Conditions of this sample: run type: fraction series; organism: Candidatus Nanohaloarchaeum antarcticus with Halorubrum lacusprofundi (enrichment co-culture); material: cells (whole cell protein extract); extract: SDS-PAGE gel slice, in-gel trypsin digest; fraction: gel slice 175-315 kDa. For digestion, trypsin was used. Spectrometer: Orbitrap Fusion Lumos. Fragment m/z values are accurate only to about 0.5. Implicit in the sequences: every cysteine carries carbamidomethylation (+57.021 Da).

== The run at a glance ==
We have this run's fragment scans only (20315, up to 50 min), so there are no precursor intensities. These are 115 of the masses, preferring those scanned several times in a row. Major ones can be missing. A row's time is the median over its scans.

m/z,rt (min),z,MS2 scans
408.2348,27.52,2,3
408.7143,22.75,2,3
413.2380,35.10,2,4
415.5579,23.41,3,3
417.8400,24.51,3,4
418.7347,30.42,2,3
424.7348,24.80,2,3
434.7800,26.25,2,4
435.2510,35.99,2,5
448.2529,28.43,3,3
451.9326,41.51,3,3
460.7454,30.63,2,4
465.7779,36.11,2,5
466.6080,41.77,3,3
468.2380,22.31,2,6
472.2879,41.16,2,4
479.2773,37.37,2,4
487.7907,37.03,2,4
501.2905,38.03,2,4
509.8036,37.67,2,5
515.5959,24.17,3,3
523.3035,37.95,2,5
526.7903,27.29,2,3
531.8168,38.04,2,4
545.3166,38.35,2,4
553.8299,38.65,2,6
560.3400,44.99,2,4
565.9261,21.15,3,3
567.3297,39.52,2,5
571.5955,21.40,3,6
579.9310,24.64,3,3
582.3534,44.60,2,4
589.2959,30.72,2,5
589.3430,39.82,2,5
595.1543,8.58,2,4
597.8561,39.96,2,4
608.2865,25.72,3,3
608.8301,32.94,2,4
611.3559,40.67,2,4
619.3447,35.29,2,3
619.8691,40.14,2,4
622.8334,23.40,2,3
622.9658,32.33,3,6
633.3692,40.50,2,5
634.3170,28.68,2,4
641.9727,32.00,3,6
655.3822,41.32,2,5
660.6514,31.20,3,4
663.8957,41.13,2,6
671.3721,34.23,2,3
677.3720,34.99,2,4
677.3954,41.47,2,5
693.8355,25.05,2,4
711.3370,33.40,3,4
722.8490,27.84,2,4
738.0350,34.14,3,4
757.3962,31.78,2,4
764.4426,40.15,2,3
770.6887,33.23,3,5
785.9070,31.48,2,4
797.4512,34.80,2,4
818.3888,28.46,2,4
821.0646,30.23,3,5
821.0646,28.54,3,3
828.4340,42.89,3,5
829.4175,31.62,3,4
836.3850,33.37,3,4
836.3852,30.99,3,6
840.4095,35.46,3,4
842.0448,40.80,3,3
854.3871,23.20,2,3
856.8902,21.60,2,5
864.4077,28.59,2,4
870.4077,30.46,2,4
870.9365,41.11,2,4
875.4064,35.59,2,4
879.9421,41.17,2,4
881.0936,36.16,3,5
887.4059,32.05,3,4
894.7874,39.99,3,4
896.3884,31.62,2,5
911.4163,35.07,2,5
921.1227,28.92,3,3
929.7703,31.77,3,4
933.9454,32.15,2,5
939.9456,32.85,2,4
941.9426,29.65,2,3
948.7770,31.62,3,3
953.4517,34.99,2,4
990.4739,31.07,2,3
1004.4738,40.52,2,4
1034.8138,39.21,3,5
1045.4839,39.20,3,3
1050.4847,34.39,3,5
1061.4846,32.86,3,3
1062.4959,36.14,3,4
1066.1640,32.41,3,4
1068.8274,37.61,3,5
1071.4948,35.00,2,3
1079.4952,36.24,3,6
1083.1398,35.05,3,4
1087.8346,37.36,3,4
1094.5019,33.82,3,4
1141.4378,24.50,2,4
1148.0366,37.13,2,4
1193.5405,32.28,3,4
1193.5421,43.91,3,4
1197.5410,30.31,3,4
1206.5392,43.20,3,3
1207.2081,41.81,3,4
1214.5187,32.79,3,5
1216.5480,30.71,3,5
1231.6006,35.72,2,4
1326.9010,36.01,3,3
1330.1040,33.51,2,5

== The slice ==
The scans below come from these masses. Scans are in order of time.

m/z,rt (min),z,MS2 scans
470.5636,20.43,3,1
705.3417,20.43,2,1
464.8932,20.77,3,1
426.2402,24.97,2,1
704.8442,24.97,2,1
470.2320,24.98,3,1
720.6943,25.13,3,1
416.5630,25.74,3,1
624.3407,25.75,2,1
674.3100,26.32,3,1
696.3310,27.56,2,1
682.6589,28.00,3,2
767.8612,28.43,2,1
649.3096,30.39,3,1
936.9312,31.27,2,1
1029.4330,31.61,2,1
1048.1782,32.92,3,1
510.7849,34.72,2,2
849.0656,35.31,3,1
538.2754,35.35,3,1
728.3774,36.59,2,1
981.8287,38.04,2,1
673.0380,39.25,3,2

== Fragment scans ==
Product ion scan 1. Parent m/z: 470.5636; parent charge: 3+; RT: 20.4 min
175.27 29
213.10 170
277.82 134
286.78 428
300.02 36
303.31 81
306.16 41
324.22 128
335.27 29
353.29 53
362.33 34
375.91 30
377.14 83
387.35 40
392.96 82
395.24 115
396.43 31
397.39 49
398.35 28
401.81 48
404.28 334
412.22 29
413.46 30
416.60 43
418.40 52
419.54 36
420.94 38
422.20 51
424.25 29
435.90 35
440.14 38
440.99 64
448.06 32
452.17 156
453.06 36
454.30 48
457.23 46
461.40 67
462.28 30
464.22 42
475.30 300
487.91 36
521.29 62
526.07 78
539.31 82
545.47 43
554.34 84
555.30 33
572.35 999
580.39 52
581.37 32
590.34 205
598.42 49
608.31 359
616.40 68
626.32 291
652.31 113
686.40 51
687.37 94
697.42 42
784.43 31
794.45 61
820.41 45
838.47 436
ID: SVHAGSSPDPATGAR - 99%
Peak annotations:
y6: 572.35
b9: 838.47
y6++: 286.78
b7-H2O: 608.31
y4: 404.28
y5: 475.30
b7: 626.32
b5: 452.17
b3: 324.22
b4: 395.24
y7: 687.37
b12++ or y6-H2O: 554.34
b4-H2O: 377.14
y8++: 392.96
b6: 539.31
y3: 303.31
b6-H2O: 521.29
b9-H2O: 820.41
b3-H2O: 306.16
b5 isotope: 453.06
b8++: 362.33
b4 isotope: 396.43
y8: 784.43
y1: 175.27

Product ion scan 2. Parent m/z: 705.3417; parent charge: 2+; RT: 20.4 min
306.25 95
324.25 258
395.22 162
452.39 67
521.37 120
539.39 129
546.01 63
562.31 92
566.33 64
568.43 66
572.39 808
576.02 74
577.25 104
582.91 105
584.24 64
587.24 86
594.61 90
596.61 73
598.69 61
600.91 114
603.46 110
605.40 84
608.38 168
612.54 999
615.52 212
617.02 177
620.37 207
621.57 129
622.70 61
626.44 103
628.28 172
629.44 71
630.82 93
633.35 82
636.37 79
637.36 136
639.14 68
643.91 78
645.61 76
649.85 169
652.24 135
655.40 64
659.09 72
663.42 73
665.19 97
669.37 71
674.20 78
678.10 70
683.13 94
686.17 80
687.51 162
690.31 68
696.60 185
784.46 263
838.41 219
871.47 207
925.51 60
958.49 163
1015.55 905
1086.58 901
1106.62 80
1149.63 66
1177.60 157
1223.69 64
The same neutral mass as scan 1, in a different charge state and at about the same time. The peaks in common include scan 1's b4, b5, b6, b7, b9, y6, y7 and y8.
ID: SVHAGSSPDPATGAR - 99%
Peak annotations:
y13++: 612.54
y11: 1015.55
y12: 1086.58
y6: 572.39
y8: 784.46
b3: 324.25
b9: 838.41
y9: 871.47
parent-H2O++: 696.60
b7-H2O: 608.38
y10: 958.49
b4: 395.22
y7: 687.51
b6: 539.39
b6-H2O: 521.37
y13-H2O++: 603.46
b13++: 582.91
b7: 626.44
b3-H2O: 306.25
y7-H2O: 669.37
b5: 452.39
y13: 1223.69

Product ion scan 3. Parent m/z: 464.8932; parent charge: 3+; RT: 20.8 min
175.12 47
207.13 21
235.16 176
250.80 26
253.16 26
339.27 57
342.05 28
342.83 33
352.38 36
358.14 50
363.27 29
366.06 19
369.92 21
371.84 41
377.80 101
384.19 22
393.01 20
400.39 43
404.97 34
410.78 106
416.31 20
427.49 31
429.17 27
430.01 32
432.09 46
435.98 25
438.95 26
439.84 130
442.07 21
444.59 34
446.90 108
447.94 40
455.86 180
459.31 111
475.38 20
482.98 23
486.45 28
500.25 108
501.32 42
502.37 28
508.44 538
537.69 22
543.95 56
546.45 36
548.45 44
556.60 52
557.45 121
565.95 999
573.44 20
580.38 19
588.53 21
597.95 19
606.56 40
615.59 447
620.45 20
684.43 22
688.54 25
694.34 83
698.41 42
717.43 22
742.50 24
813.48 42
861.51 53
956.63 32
ID: YVDHYGRPTER - 99%
Peak annotations:
y9++: 565.95
y8++: 508.44
y10++: 615.59
a2: 235.16
y7++: 439.84
parent-H2O+++: 459.31
y10+++: 410.78
y9+++: 377.80
y1: 175.12

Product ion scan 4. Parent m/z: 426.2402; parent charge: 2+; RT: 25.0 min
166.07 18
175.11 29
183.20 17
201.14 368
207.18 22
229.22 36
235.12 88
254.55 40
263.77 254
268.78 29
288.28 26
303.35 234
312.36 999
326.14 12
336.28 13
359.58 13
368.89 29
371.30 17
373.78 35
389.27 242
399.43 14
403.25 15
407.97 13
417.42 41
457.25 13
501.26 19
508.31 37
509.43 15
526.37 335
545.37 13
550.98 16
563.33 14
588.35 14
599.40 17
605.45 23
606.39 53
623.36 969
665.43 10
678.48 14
ID: DLPHTLR - 99%
Peak annotations:
y5++: 312.36
y5: 623.36
a2: 201.14
y4: 526.37
y4++: 263.77
y3: 389.27
y5-H2O++: 303.35
y5-NH3: 606.39
parent-H2O++: 417.42
y4-H2O: 508.31
b2: 229.22
y1: 175.11
y6++: 368.89
y2: 288.28
y5-H2O: 605.45
y4-H2O isotope: 509.43

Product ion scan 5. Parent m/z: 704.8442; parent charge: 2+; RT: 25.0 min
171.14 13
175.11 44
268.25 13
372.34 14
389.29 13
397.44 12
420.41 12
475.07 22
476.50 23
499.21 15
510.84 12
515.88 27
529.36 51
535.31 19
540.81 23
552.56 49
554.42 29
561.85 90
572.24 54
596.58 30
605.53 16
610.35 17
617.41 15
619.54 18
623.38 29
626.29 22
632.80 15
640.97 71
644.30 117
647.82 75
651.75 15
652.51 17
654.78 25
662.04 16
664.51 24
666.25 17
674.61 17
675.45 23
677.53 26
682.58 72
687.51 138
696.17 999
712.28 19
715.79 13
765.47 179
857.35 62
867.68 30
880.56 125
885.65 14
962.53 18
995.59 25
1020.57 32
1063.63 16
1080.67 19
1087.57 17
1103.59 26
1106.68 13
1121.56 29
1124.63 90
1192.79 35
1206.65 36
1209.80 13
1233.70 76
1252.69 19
ID: QREDDAAAYTLR - 99%
Peak annotations:
parent-H2O++: 696.17
y7: 765.47
y8: 880.56
b5: 644.30
y10: 1124.63
y11++: 640.97
b8: 857.35
b4: 529.36
y1: 175.11
a11: 1206.65
b9: 1020.57
y5: 623.38
b10: 1121.56
b10-H2O: 1103.59
y6-NH3: 677.53
y9: 995.59
b5-H2O: 626.29
y3: 389.29

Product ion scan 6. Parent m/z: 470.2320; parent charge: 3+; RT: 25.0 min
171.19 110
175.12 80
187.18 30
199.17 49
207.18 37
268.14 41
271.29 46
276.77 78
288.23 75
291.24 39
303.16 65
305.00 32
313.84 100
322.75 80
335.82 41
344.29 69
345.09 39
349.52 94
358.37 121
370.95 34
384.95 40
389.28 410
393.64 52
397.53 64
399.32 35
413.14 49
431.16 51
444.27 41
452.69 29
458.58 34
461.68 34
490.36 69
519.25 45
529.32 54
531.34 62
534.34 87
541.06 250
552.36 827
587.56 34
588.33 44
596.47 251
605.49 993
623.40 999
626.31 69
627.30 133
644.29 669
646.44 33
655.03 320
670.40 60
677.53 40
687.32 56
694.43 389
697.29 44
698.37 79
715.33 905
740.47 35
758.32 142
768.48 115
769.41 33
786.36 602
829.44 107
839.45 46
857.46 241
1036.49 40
The same neutral mass as scan 5, in a different charge state and at about the same time. The peaks in common include that scan's b4, b5, b8, y1, y3 and y5.
ID: QREDDAAAYTLR - 99%
Peak annotations:
y5: 623.40
b6: 715.33
y4: 552.36
b5: 644.29
b7: 786.36
y3: 389.28
y6: 694.43
b8: 857.46
a7: 758.32
b5-NH3: 627.30
b6++: 358.37
a8: 829.44
b5-H2O++: 313.84
b6-H2O++ or b6-NH3++: 349.52
y4-H2O: 534.34
b5++: 322.75
y1: 175.12
y2: 288.23
b5-H2O: 626.31
b4: 529.32
b6-H2O: 697.29
b2-NH3: 268.14

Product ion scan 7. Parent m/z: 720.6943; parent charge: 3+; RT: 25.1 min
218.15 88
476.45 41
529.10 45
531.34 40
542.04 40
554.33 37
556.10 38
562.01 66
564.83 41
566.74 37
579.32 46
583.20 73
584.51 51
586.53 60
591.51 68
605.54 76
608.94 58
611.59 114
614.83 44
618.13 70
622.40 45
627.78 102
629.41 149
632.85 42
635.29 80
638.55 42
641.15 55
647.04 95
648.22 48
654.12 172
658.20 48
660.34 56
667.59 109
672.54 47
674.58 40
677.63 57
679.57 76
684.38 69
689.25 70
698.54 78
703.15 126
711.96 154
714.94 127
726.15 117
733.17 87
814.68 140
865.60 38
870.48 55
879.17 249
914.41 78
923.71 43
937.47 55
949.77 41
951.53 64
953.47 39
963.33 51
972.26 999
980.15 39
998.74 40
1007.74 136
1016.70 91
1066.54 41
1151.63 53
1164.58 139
ID: ALNDRGERPTVPTGYEADAK - 99%
Peak annotations:
b18++: 972.26
b16++: 879.17
b12++: 654.12
b15++: 814.68
b19++: 1007.74
parent-H2O+++: 714.94
y13++: 703.15
y2: 218.15
b14++: 733.17
b17++: 914.41
b11++: 605.54
y9: 951.53
y11: 1151.63

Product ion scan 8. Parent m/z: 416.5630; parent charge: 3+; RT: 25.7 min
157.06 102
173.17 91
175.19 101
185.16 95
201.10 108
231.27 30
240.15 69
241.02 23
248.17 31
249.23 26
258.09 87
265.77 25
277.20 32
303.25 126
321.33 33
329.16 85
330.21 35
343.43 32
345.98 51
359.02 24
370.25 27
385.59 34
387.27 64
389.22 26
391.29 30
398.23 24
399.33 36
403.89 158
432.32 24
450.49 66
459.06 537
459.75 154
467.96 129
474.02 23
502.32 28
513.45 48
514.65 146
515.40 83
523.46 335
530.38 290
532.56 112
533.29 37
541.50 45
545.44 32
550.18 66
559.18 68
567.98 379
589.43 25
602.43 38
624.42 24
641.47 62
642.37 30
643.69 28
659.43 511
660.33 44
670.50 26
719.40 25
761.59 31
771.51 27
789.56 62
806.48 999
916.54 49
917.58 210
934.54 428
ID: IAEQFENIKR - 99%
Peak annotations:
y6: 806.48
y5: 659.43
y7: 934.54
y9++: 567.98
y8-H2O++: 523.46
y4: 530.38
y6++: 403.89
y7++: 467.96
y2: 303.25
y8++: 532.56
y1-H2O or a2: 157.06
y1: 175.19
b2: 185.16
y7-H2O: 916.54
y5 isotope: 660.33
y3-NH3: 399.33
b5: 589.43

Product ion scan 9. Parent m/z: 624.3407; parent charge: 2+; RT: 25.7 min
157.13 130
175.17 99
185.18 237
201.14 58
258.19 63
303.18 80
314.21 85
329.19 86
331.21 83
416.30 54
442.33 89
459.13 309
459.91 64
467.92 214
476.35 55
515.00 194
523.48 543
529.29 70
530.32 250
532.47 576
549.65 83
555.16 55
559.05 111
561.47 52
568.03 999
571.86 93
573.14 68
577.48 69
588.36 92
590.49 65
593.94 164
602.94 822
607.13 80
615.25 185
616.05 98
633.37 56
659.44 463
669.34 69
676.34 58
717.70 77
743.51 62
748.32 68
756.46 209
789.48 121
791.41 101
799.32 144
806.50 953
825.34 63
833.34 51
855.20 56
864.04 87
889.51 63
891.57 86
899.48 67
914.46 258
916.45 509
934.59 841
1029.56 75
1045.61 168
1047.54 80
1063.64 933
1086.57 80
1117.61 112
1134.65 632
The same neutral mass as scan 8, at another charge and at about the same time. Shared peaks include that scan's y2, y4, y5, y6, y7, y7++, y8++ and y9++.
ID: IAEQFENIKR - 99%
Peak annotations:
y9++: 568.03
y6: 806.50
y8: 1063.64
y7: 934.59
y9: 1134.65
y8++: 532.47
y8-H2O++: 523.48
y5: 659.44
y4: 530.32
b2: 185.18
y7++: 467.92
parent-H2O++: 615.25
y8-H2O or a9: 1045.61
y1-H2O or a2: 157.13
y6-NH3: 789.48
y9-NH3: 1117.61
y9-H2O++: 559.05
y1: 175.17
b4: 442.33
b3: 314.21
y2: 303.18
y3: 416.30

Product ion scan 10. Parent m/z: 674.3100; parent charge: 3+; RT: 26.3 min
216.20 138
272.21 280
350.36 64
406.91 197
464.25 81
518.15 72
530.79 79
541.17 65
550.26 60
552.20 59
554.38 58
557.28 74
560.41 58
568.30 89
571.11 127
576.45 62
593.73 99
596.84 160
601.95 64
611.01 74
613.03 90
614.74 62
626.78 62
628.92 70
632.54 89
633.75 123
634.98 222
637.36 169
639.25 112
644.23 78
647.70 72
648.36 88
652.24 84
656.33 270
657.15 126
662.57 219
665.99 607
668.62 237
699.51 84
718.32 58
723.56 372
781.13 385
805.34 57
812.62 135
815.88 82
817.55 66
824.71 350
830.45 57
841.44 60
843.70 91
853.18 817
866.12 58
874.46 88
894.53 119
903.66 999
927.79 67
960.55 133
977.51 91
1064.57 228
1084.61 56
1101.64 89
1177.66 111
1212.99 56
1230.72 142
ID: TNTGSDDGSGSDDIPSIARR - 99%
Peak annotations:
y18++: 903.66
y17++: 853.18
y13++: 665.99
y15++: 781.13
y14++: 723.56
y16++: 824.71
parent-H2O+++: 668.62
y7++: 406.91
y12++: 637.36
b2: 216.20
y7: 812.62
y19++: 960.55
y18-H2O++: 894.53
y11++: 593.73
y6: 699.51
y8++: 464.25
y6++: 350.36
b6: 576.45

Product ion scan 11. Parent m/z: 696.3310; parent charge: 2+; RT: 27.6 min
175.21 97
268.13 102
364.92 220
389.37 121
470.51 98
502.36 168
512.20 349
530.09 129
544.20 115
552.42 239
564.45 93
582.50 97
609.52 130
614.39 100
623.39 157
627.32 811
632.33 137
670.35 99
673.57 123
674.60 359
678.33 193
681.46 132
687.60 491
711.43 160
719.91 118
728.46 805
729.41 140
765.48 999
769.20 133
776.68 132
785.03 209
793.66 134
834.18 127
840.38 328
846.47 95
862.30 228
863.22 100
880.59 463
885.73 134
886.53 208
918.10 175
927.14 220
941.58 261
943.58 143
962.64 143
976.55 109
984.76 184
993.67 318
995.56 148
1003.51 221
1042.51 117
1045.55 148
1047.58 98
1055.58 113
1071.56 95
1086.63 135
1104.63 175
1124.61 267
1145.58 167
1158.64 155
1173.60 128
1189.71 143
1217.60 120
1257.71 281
Against scan 5, the neutral mass is about 17.03 Da lighter. The peaks in common include that scan's y1, y3, y5, y7, y8, y9 and y10. Moved by the same mass: scan 5's b4 to 512.20, b5 to 627.32, b8 to 840.38, b9 to 1003.51, b10 to 1104.63.
ID: [-17.0265]-QREDDAAAYTLR - 99%
Peak annotations:
y7: 765.48
b5: 627.32
parent-H2O++: 687.60
y8: 880.59
b4: 512.20
b8: 840.38
y10: 1124.61
y4: 552.42
b9: 1003.51
b10: 1104.63
y5: 623.39
y9: 995.56
b10-H2O: 1086.63
y3: 389.37
b11: 1217.60
b2: 268.13
a6: 670.35
y1: 175.21

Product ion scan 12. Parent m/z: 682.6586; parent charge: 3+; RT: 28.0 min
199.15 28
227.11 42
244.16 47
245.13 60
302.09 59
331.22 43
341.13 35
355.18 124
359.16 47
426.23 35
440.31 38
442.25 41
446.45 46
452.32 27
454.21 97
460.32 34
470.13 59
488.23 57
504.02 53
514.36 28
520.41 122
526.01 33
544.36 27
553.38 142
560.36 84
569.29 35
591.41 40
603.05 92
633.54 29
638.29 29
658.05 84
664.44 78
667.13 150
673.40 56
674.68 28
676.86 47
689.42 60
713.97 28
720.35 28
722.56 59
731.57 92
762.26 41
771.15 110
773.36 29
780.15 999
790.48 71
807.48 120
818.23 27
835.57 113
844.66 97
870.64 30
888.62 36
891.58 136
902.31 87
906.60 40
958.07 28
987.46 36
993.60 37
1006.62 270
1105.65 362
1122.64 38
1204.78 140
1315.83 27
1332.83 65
ID: GGEDEPEQVVDTTETKVGR - 99%
Peak annotations:
y14++: 780.15
y10: 1105.65
y9: 1006.62
y12++: 667.13
y10++: 553.38
y11: 1204.78
y8: 891.58
y14+++: 520.41
y15-H2O++: 835.57
y14-H2O++: 771.15
y15++: 844.66
y13++: 731.57
y11++: 603.05
y16++: 902.31
y12-H2O++ or y18-H2O+++: 658.05
y5: 560.36
y7: 790.48
y12: 1332.83
y6: 689.42
b5-H2O: 470.13
b5: 488.23
y9++: 504.02
b3: 244.16
b4: 359.16
y8++: 446.45
b11-H2O++: 569.29
b4-H2O: 341.13

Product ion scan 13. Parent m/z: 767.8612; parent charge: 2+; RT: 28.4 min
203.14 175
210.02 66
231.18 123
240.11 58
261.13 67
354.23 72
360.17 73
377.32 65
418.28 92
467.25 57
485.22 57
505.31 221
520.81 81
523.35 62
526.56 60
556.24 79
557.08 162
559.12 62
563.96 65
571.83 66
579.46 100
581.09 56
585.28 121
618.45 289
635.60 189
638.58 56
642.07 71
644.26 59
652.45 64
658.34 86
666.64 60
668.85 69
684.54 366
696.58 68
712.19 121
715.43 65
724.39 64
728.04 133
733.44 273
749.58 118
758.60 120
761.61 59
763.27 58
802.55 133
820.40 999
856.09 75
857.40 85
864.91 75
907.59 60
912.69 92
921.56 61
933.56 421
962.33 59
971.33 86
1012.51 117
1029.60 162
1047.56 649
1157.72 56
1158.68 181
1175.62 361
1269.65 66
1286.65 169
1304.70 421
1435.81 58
ID: VMEQNLSDLSGGER - 99%
Peak annotations:
y8: 820.40
y10: 1047.56
y9: 933.56
y12: 1304.70
y11: 1175.62
y6: 618.45
y7: 733.44
y5: 505.31
y11-NH3: 1158.68
a2: 203.14
y12-H2O: 1286.65
y10-H2O: 1029.60
b7: 802.55
b2: 231.18
b5-NH3: 585.28
b9-H2O: 1012.51
y11-H2O++: 579.46
y4: 418.28
b3: 360.17
y13: 1435.81
y9++: 467.25

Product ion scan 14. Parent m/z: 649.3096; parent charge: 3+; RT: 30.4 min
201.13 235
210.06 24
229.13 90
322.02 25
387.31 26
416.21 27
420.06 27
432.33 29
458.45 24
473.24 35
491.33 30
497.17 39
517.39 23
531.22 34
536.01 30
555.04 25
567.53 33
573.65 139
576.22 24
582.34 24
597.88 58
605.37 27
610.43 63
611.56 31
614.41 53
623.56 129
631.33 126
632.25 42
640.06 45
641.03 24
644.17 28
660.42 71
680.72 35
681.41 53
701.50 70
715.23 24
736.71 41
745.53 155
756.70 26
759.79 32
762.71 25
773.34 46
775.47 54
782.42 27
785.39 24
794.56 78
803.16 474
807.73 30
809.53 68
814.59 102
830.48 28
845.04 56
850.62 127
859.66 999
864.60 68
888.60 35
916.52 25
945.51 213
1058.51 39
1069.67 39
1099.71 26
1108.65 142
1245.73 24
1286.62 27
ID: DILDEDHYGLDEVKER - 99%
Peak annotations:
y14++: 859.66
y13++: 803.16
a2: 201.13
y8: 945.51
y12++: 745.53
y9: 1108.65
y14+++: 573.65
y10++: 623.56
y14-H2O++: 850.62
b2: 229.13
y5: 660.42
b6: 701.50
y6: 775.47
b9: 1058.51
y7: 888.60
y8++: 473.24
y3: 432.33
b11: 1286.62
y9++: 555.04
y10: 1245.73

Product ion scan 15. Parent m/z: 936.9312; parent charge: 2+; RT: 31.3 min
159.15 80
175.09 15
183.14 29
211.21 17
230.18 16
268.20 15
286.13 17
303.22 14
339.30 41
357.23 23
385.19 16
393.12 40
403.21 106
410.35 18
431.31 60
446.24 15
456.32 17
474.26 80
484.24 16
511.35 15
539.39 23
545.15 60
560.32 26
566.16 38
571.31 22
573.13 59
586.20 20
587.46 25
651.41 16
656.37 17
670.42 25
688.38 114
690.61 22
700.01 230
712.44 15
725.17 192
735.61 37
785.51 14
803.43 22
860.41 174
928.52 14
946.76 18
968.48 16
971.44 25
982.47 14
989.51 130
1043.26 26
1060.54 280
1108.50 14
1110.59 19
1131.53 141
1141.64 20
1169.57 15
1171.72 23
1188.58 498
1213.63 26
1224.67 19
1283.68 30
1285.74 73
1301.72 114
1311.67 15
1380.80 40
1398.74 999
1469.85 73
ID: TDWAPLGGAEGNEEAAQR with an M+1 precursor - 90%
Peak annotations:
y14: 1398.74
y12: 1188.58
y14++: 700.01
y11: 1131.53
y13: 1301.72
b3: 403.21
imm W: 159.15
b4: 474.26
y15: 1469.85
y14-H2O: 1380.80
y15++: 735.61
y13-H2O: 1283.68
y3-NH3: 357.23
b5: 571.31
a12: 1141.64
b3-H2O: 385.19
b12: 1169.57
y2: 303.22

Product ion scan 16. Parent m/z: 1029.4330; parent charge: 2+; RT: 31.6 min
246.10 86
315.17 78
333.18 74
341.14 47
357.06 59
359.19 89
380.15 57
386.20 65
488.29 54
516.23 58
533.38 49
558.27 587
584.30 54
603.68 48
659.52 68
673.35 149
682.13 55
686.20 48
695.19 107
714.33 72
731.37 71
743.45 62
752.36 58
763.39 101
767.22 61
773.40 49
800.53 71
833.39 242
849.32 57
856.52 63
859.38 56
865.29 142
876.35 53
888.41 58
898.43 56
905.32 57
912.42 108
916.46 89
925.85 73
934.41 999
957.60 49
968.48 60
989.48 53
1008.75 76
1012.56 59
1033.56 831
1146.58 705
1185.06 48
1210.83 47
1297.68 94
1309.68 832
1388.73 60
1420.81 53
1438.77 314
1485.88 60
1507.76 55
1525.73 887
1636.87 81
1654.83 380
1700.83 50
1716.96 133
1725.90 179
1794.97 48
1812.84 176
ID: MNSAESEYLVTCDGYYR - 99%
Peak annotations:
y7: 934.41
y12: 1525.73
y10: 1309.68
y8: 1033.56
y9: 1146.58
y4: 558.27
y13: 1654.83
y11: 1438.77
y6: 833.39
y14: 1725.90
y15: 1812.84
y5: 673.35
b8: 912.42
y12++: 763.39
y7-H2O: 916.46
b2: 246.10
y13-H2O: 1636.87
b3-H2O: 315.17
b3: 333.18
b7-H2O: 731.37
b4-H2O: 386.20
b5-NH3: 516.23
y12-H2O: 1507.76
y11-H2O: 1420.81
b5: 533.38
y15-H2O: 1794.97

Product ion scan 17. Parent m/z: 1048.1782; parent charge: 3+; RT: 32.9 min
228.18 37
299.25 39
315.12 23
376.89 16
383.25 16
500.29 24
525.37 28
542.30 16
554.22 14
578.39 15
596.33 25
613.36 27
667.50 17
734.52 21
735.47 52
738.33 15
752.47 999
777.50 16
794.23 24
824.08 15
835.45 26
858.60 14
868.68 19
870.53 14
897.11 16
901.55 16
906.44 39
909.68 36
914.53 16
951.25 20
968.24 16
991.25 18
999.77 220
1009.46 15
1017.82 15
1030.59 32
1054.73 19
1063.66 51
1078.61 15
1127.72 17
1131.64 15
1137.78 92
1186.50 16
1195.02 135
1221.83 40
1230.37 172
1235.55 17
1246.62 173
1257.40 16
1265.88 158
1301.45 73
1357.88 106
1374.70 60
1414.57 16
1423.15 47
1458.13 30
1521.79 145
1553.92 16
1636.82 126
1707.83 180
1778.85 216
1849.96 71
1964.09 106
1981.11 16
ID: INAENAAADFQPANEGRLETYDPPGGIGVR - 99%
Peak annotations:
y8: 752.47
y19++: 999.77
y23++: 1230.37
y24++: 1265.88
y22++: 1195.02
y26++: 1357.88
y25++: 1301.45
y8-NH3: 735.47
y20++: 1063.66
y27++: 1423.15
y17-H2O++: 906.44
b3: 299.25
b2: 228.18
y10: 1030.59
y28++: 1458.13
b5-NH3: 525.37
b6: 613.36
b6-NH3: 596.33
y15++: 794.23
y8-H2O: 734.52
y18++: 951.25

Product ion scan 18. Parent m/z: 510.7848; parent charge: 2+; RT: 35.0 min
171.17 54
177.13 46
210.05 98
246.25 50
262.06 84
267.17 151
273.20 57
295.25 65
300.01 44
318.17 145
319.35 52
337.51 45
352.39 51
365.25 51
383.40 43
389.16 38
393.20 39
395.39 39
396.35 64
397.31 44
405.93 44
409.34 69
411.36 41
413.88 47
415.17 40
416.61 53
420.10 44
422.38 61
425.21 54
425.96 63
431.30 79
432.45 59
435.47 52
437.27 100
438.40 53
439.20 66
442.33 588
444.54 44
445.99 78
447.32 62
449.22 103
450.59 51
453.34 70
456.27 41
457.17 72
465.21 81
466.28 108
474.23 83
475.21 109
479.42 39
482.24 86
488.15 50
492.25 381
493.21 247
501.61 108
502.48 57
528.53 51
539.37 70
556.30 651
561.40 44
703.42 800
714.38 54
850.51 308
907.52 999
ID: LGFFNPVAR - 99%
Peak annotations:
y8: 907.52
y6: 703.42
y5: 556.30
y4: 442.33
y7: 850.51
b3: 318.17
parent-H2O++: 501.61
a4: 437.27
b4: 465.21
y5-NH3: 539.37
b4-H2O: 447.32
b2: 171.17
y2: 246.25
b5-H2O: 561.40

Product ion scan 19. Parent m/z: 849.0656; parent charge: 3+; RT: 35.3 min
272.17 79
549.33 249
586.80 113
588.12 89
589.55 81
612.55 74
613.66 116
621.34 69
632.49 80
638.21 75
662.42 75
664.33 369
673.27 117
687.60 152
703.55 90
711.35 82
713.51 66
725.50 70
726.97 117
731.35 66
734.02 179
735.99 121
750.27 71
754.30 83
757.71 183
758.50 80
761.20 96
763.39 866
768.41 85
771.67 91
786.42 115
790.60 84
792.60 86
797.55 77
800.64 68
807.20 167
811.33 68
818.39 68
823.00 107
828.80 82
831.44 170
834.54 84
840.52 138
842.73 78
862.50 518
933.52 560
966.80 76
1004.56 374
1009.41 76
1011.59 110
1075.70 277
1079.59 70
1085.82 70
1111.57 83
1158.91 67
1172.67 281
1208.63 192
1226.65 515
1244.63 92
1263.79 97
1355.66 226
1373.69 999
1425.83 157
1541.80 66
ID: ESFAVDHPEVDFPAAAVVDSESAR - 99%
Peak annotations:
b12: 1373.69
y7: 763.39
y9: 933.52
y8: 862.50
b11: 1226.65
y10: 1004.56
y6: 664.33
y12: 1172.67
y11: 1075.70
y5: 549.33
b12-H2O: 1355.66
y23++ or b11-H2O: 1208.63
b15++: 807.20
b12++: 687.60
b13++: 735.99
b13-H2O++: 726.97
b7: 786.42
y12++: 586.80
y16-H2O++: 823.00
b14++: 771.67
b7-H2O: 768.41
b10: 1111.57
a6: 621.34
b14: 1541.80

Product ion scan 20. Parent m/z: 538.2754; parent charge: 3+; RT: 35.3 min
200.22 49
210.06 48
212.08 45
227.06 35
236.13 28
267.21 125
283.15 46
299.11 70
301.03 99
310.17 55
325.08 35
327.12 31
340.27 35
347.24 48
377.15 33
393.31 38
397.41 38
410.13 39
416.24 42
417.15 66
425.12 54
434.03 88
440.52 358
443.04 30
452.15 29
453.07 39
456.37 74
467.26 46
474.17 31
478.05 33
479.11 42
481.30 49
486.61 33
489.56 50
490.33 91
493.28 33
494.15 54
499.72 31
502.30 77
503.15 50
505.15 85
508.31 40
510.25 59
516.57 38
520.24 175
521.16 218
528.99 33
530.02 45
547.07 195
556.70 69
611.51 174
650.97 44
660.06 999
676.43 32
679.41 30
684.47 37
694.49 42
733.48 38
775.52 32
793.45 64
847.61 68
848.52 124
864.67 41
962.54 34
ID: FFPELIGEYERGR - 99%
Peak annotations:
y11++: 660.06
y11+++: 440.52
b4: 521.16
y9++: 547.07
y10++: 611.51
a2: 267.21
y8++: 490.33
y7++: 434.03
y12++: 733.48

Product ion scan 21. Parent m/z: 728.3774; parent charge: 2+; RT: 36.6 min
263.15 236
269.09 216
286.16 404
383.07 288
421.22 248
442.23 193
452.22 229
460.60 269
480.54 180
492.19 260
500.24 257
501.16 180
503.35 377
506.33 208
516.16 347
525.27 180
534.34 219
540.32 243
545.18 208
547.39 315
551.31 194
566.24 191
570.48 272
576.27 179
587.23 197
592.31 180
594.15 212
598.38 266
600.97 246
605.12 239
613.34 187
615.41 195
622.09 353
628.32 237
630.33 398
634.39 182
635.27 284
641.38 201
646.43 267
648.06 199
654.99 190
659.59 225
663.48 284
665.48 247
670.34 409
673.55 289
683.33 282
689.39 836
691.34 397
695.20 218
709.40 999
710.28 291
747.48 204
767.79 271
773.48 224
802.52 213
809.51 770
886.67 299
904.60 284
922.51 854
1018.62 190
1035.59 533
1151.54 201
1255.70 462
ID: SIGYIIGEYVGER - 90%
Peak annotations:
y8: 922.51
y7: 809.51
y9: 1035.59
y11: 1255.70
y2-H2O: 286.16
b4: 421.22
b5: 534.34
a5: 506.33
y9-NH3: 1018.62

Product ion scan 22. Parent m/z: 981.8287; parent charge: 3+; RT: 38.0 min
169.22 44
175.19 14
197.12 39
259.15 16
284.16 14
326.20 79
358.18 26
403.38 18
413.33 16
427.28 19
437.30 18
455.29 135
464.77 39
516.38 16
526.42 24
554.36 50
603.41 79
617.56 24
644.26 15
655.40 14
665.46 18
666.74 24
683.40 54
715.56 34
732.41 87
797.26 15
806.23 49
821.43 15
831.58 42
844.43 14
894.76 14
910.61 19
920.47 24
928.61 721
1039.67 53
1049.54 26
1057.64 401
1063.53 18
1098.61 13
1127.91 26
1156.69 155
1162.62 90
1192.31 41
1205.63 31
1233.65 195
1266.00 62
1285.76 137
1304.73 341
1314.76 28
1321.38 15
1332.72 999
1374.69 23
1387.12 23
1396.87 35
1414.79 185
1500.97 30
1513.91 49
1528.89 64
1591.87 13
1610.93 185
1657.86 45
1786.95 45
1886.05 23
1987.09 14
ID: GLLEFESDRDAVPVEEVEPVESIVER with an M+1 precursor - 99%
Peak annotations:
b12: 1332.72
y8: 928.61
y9: 1057.64
a12: 1304.73
b11: 1233.65
y12: 1414.79
y14: 1610.93
y10: 1156.69
y11: 1285.76
b10: 1162.62
y6: 732.41
y5: 603.41
b14: 1528.89
y22++: 1266.00
y9-H2O: 1039.67
y14++: 806.23
y13: 1513.91
b16: 1786.95
b15: 1657.86
y7: 831.58
y21++: 1192.31
y8++: 464.77
y12-H2O: 1396.87
b12-H2O: 1314.76
y20++: 1127.91
b11++: 617.56
b17: 1886.05
b4: 413.33
y4: 516.38
y1: 175.19

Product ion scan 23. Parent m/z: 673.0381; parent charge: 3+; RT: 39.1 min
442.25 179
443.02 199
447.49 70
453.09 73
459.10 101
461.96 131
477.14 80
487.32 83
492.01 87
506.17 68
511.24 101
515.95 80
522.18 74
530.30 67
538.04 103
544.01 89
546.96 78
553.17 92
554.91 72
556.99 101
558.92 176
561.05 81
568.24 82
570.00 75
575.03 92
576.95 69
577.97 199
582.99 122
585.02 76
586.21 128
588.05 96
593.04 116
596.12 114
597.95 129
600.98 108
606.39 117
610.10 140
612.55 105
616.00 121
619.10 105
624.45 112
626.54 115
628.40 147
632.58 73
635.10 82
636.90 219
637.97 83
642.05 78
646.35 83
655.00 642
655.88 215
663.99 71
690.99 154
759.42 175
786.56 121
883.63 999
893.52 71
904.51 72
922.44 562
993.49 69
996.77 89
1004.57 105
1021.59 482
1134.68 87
ID: TIHDEYYVIPISVNLLK - 95%
Peak annotations:
y8: 883.63
b7: 922.44
b8: 1021.59
y8++: 442.25
b9-H2O++: 558.92
b6: 759.42
b7++: 461.96
y7: 786.56
b8++: 511.24
y9: 996.77
b9: 1134.68
y4: 487.32
b7-H2O: 904.51
b11-H2O++: 663.99

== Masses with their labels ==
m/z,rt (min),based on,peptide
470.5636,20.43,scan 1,SVHAGSSPDPATGAR
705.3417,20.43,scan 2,SVHAGSSPDPATGAR
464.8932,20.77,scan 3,YVDHYGRPTER
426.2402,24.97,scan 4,DLPHTLR
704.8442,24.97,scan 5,QREDDAAAYTLR
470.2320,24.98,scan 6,QREDDAAAYTLR
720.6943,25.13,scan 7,ALNDRGERPTVPTGYEADAK
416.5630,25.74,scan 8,IAEQFENIKR
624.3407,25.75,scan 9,IAEQFENIKR
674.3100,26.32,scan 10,TNTGSDDGSGSDDIPSIARR
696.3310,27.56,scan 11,[-17.0265]-QREDDAAAYTLR
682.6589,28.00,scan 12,GGEDEPEQVVDTTETKVGR
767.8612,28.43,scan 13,VMEQNLSDLSGGER
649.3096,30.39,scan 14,DILDEDHYGLDEVKER
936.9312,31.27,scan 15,TDWAPLGGAEGNEEAAQR with an M+1 precursor
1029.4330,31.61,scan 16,MNSAESEYLVTCDGYYR
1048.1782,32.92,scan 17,INAENAAADFQPANEGRLETYDPPGGIGVR
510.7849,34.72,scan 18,LGFFNPVAR
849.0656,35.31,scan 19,ESFAVDHPEVDFPAAAVVDSESAR
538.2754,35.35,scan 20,FFPELIGEYERGR
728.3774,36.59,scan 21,SIGYIIGEYVGER
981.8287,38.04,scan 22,GLLEFESDRDAVPVEEVEPVESIVER with an M+1 precursor
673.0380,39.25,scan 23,TIHDEYYVIPISVNLLK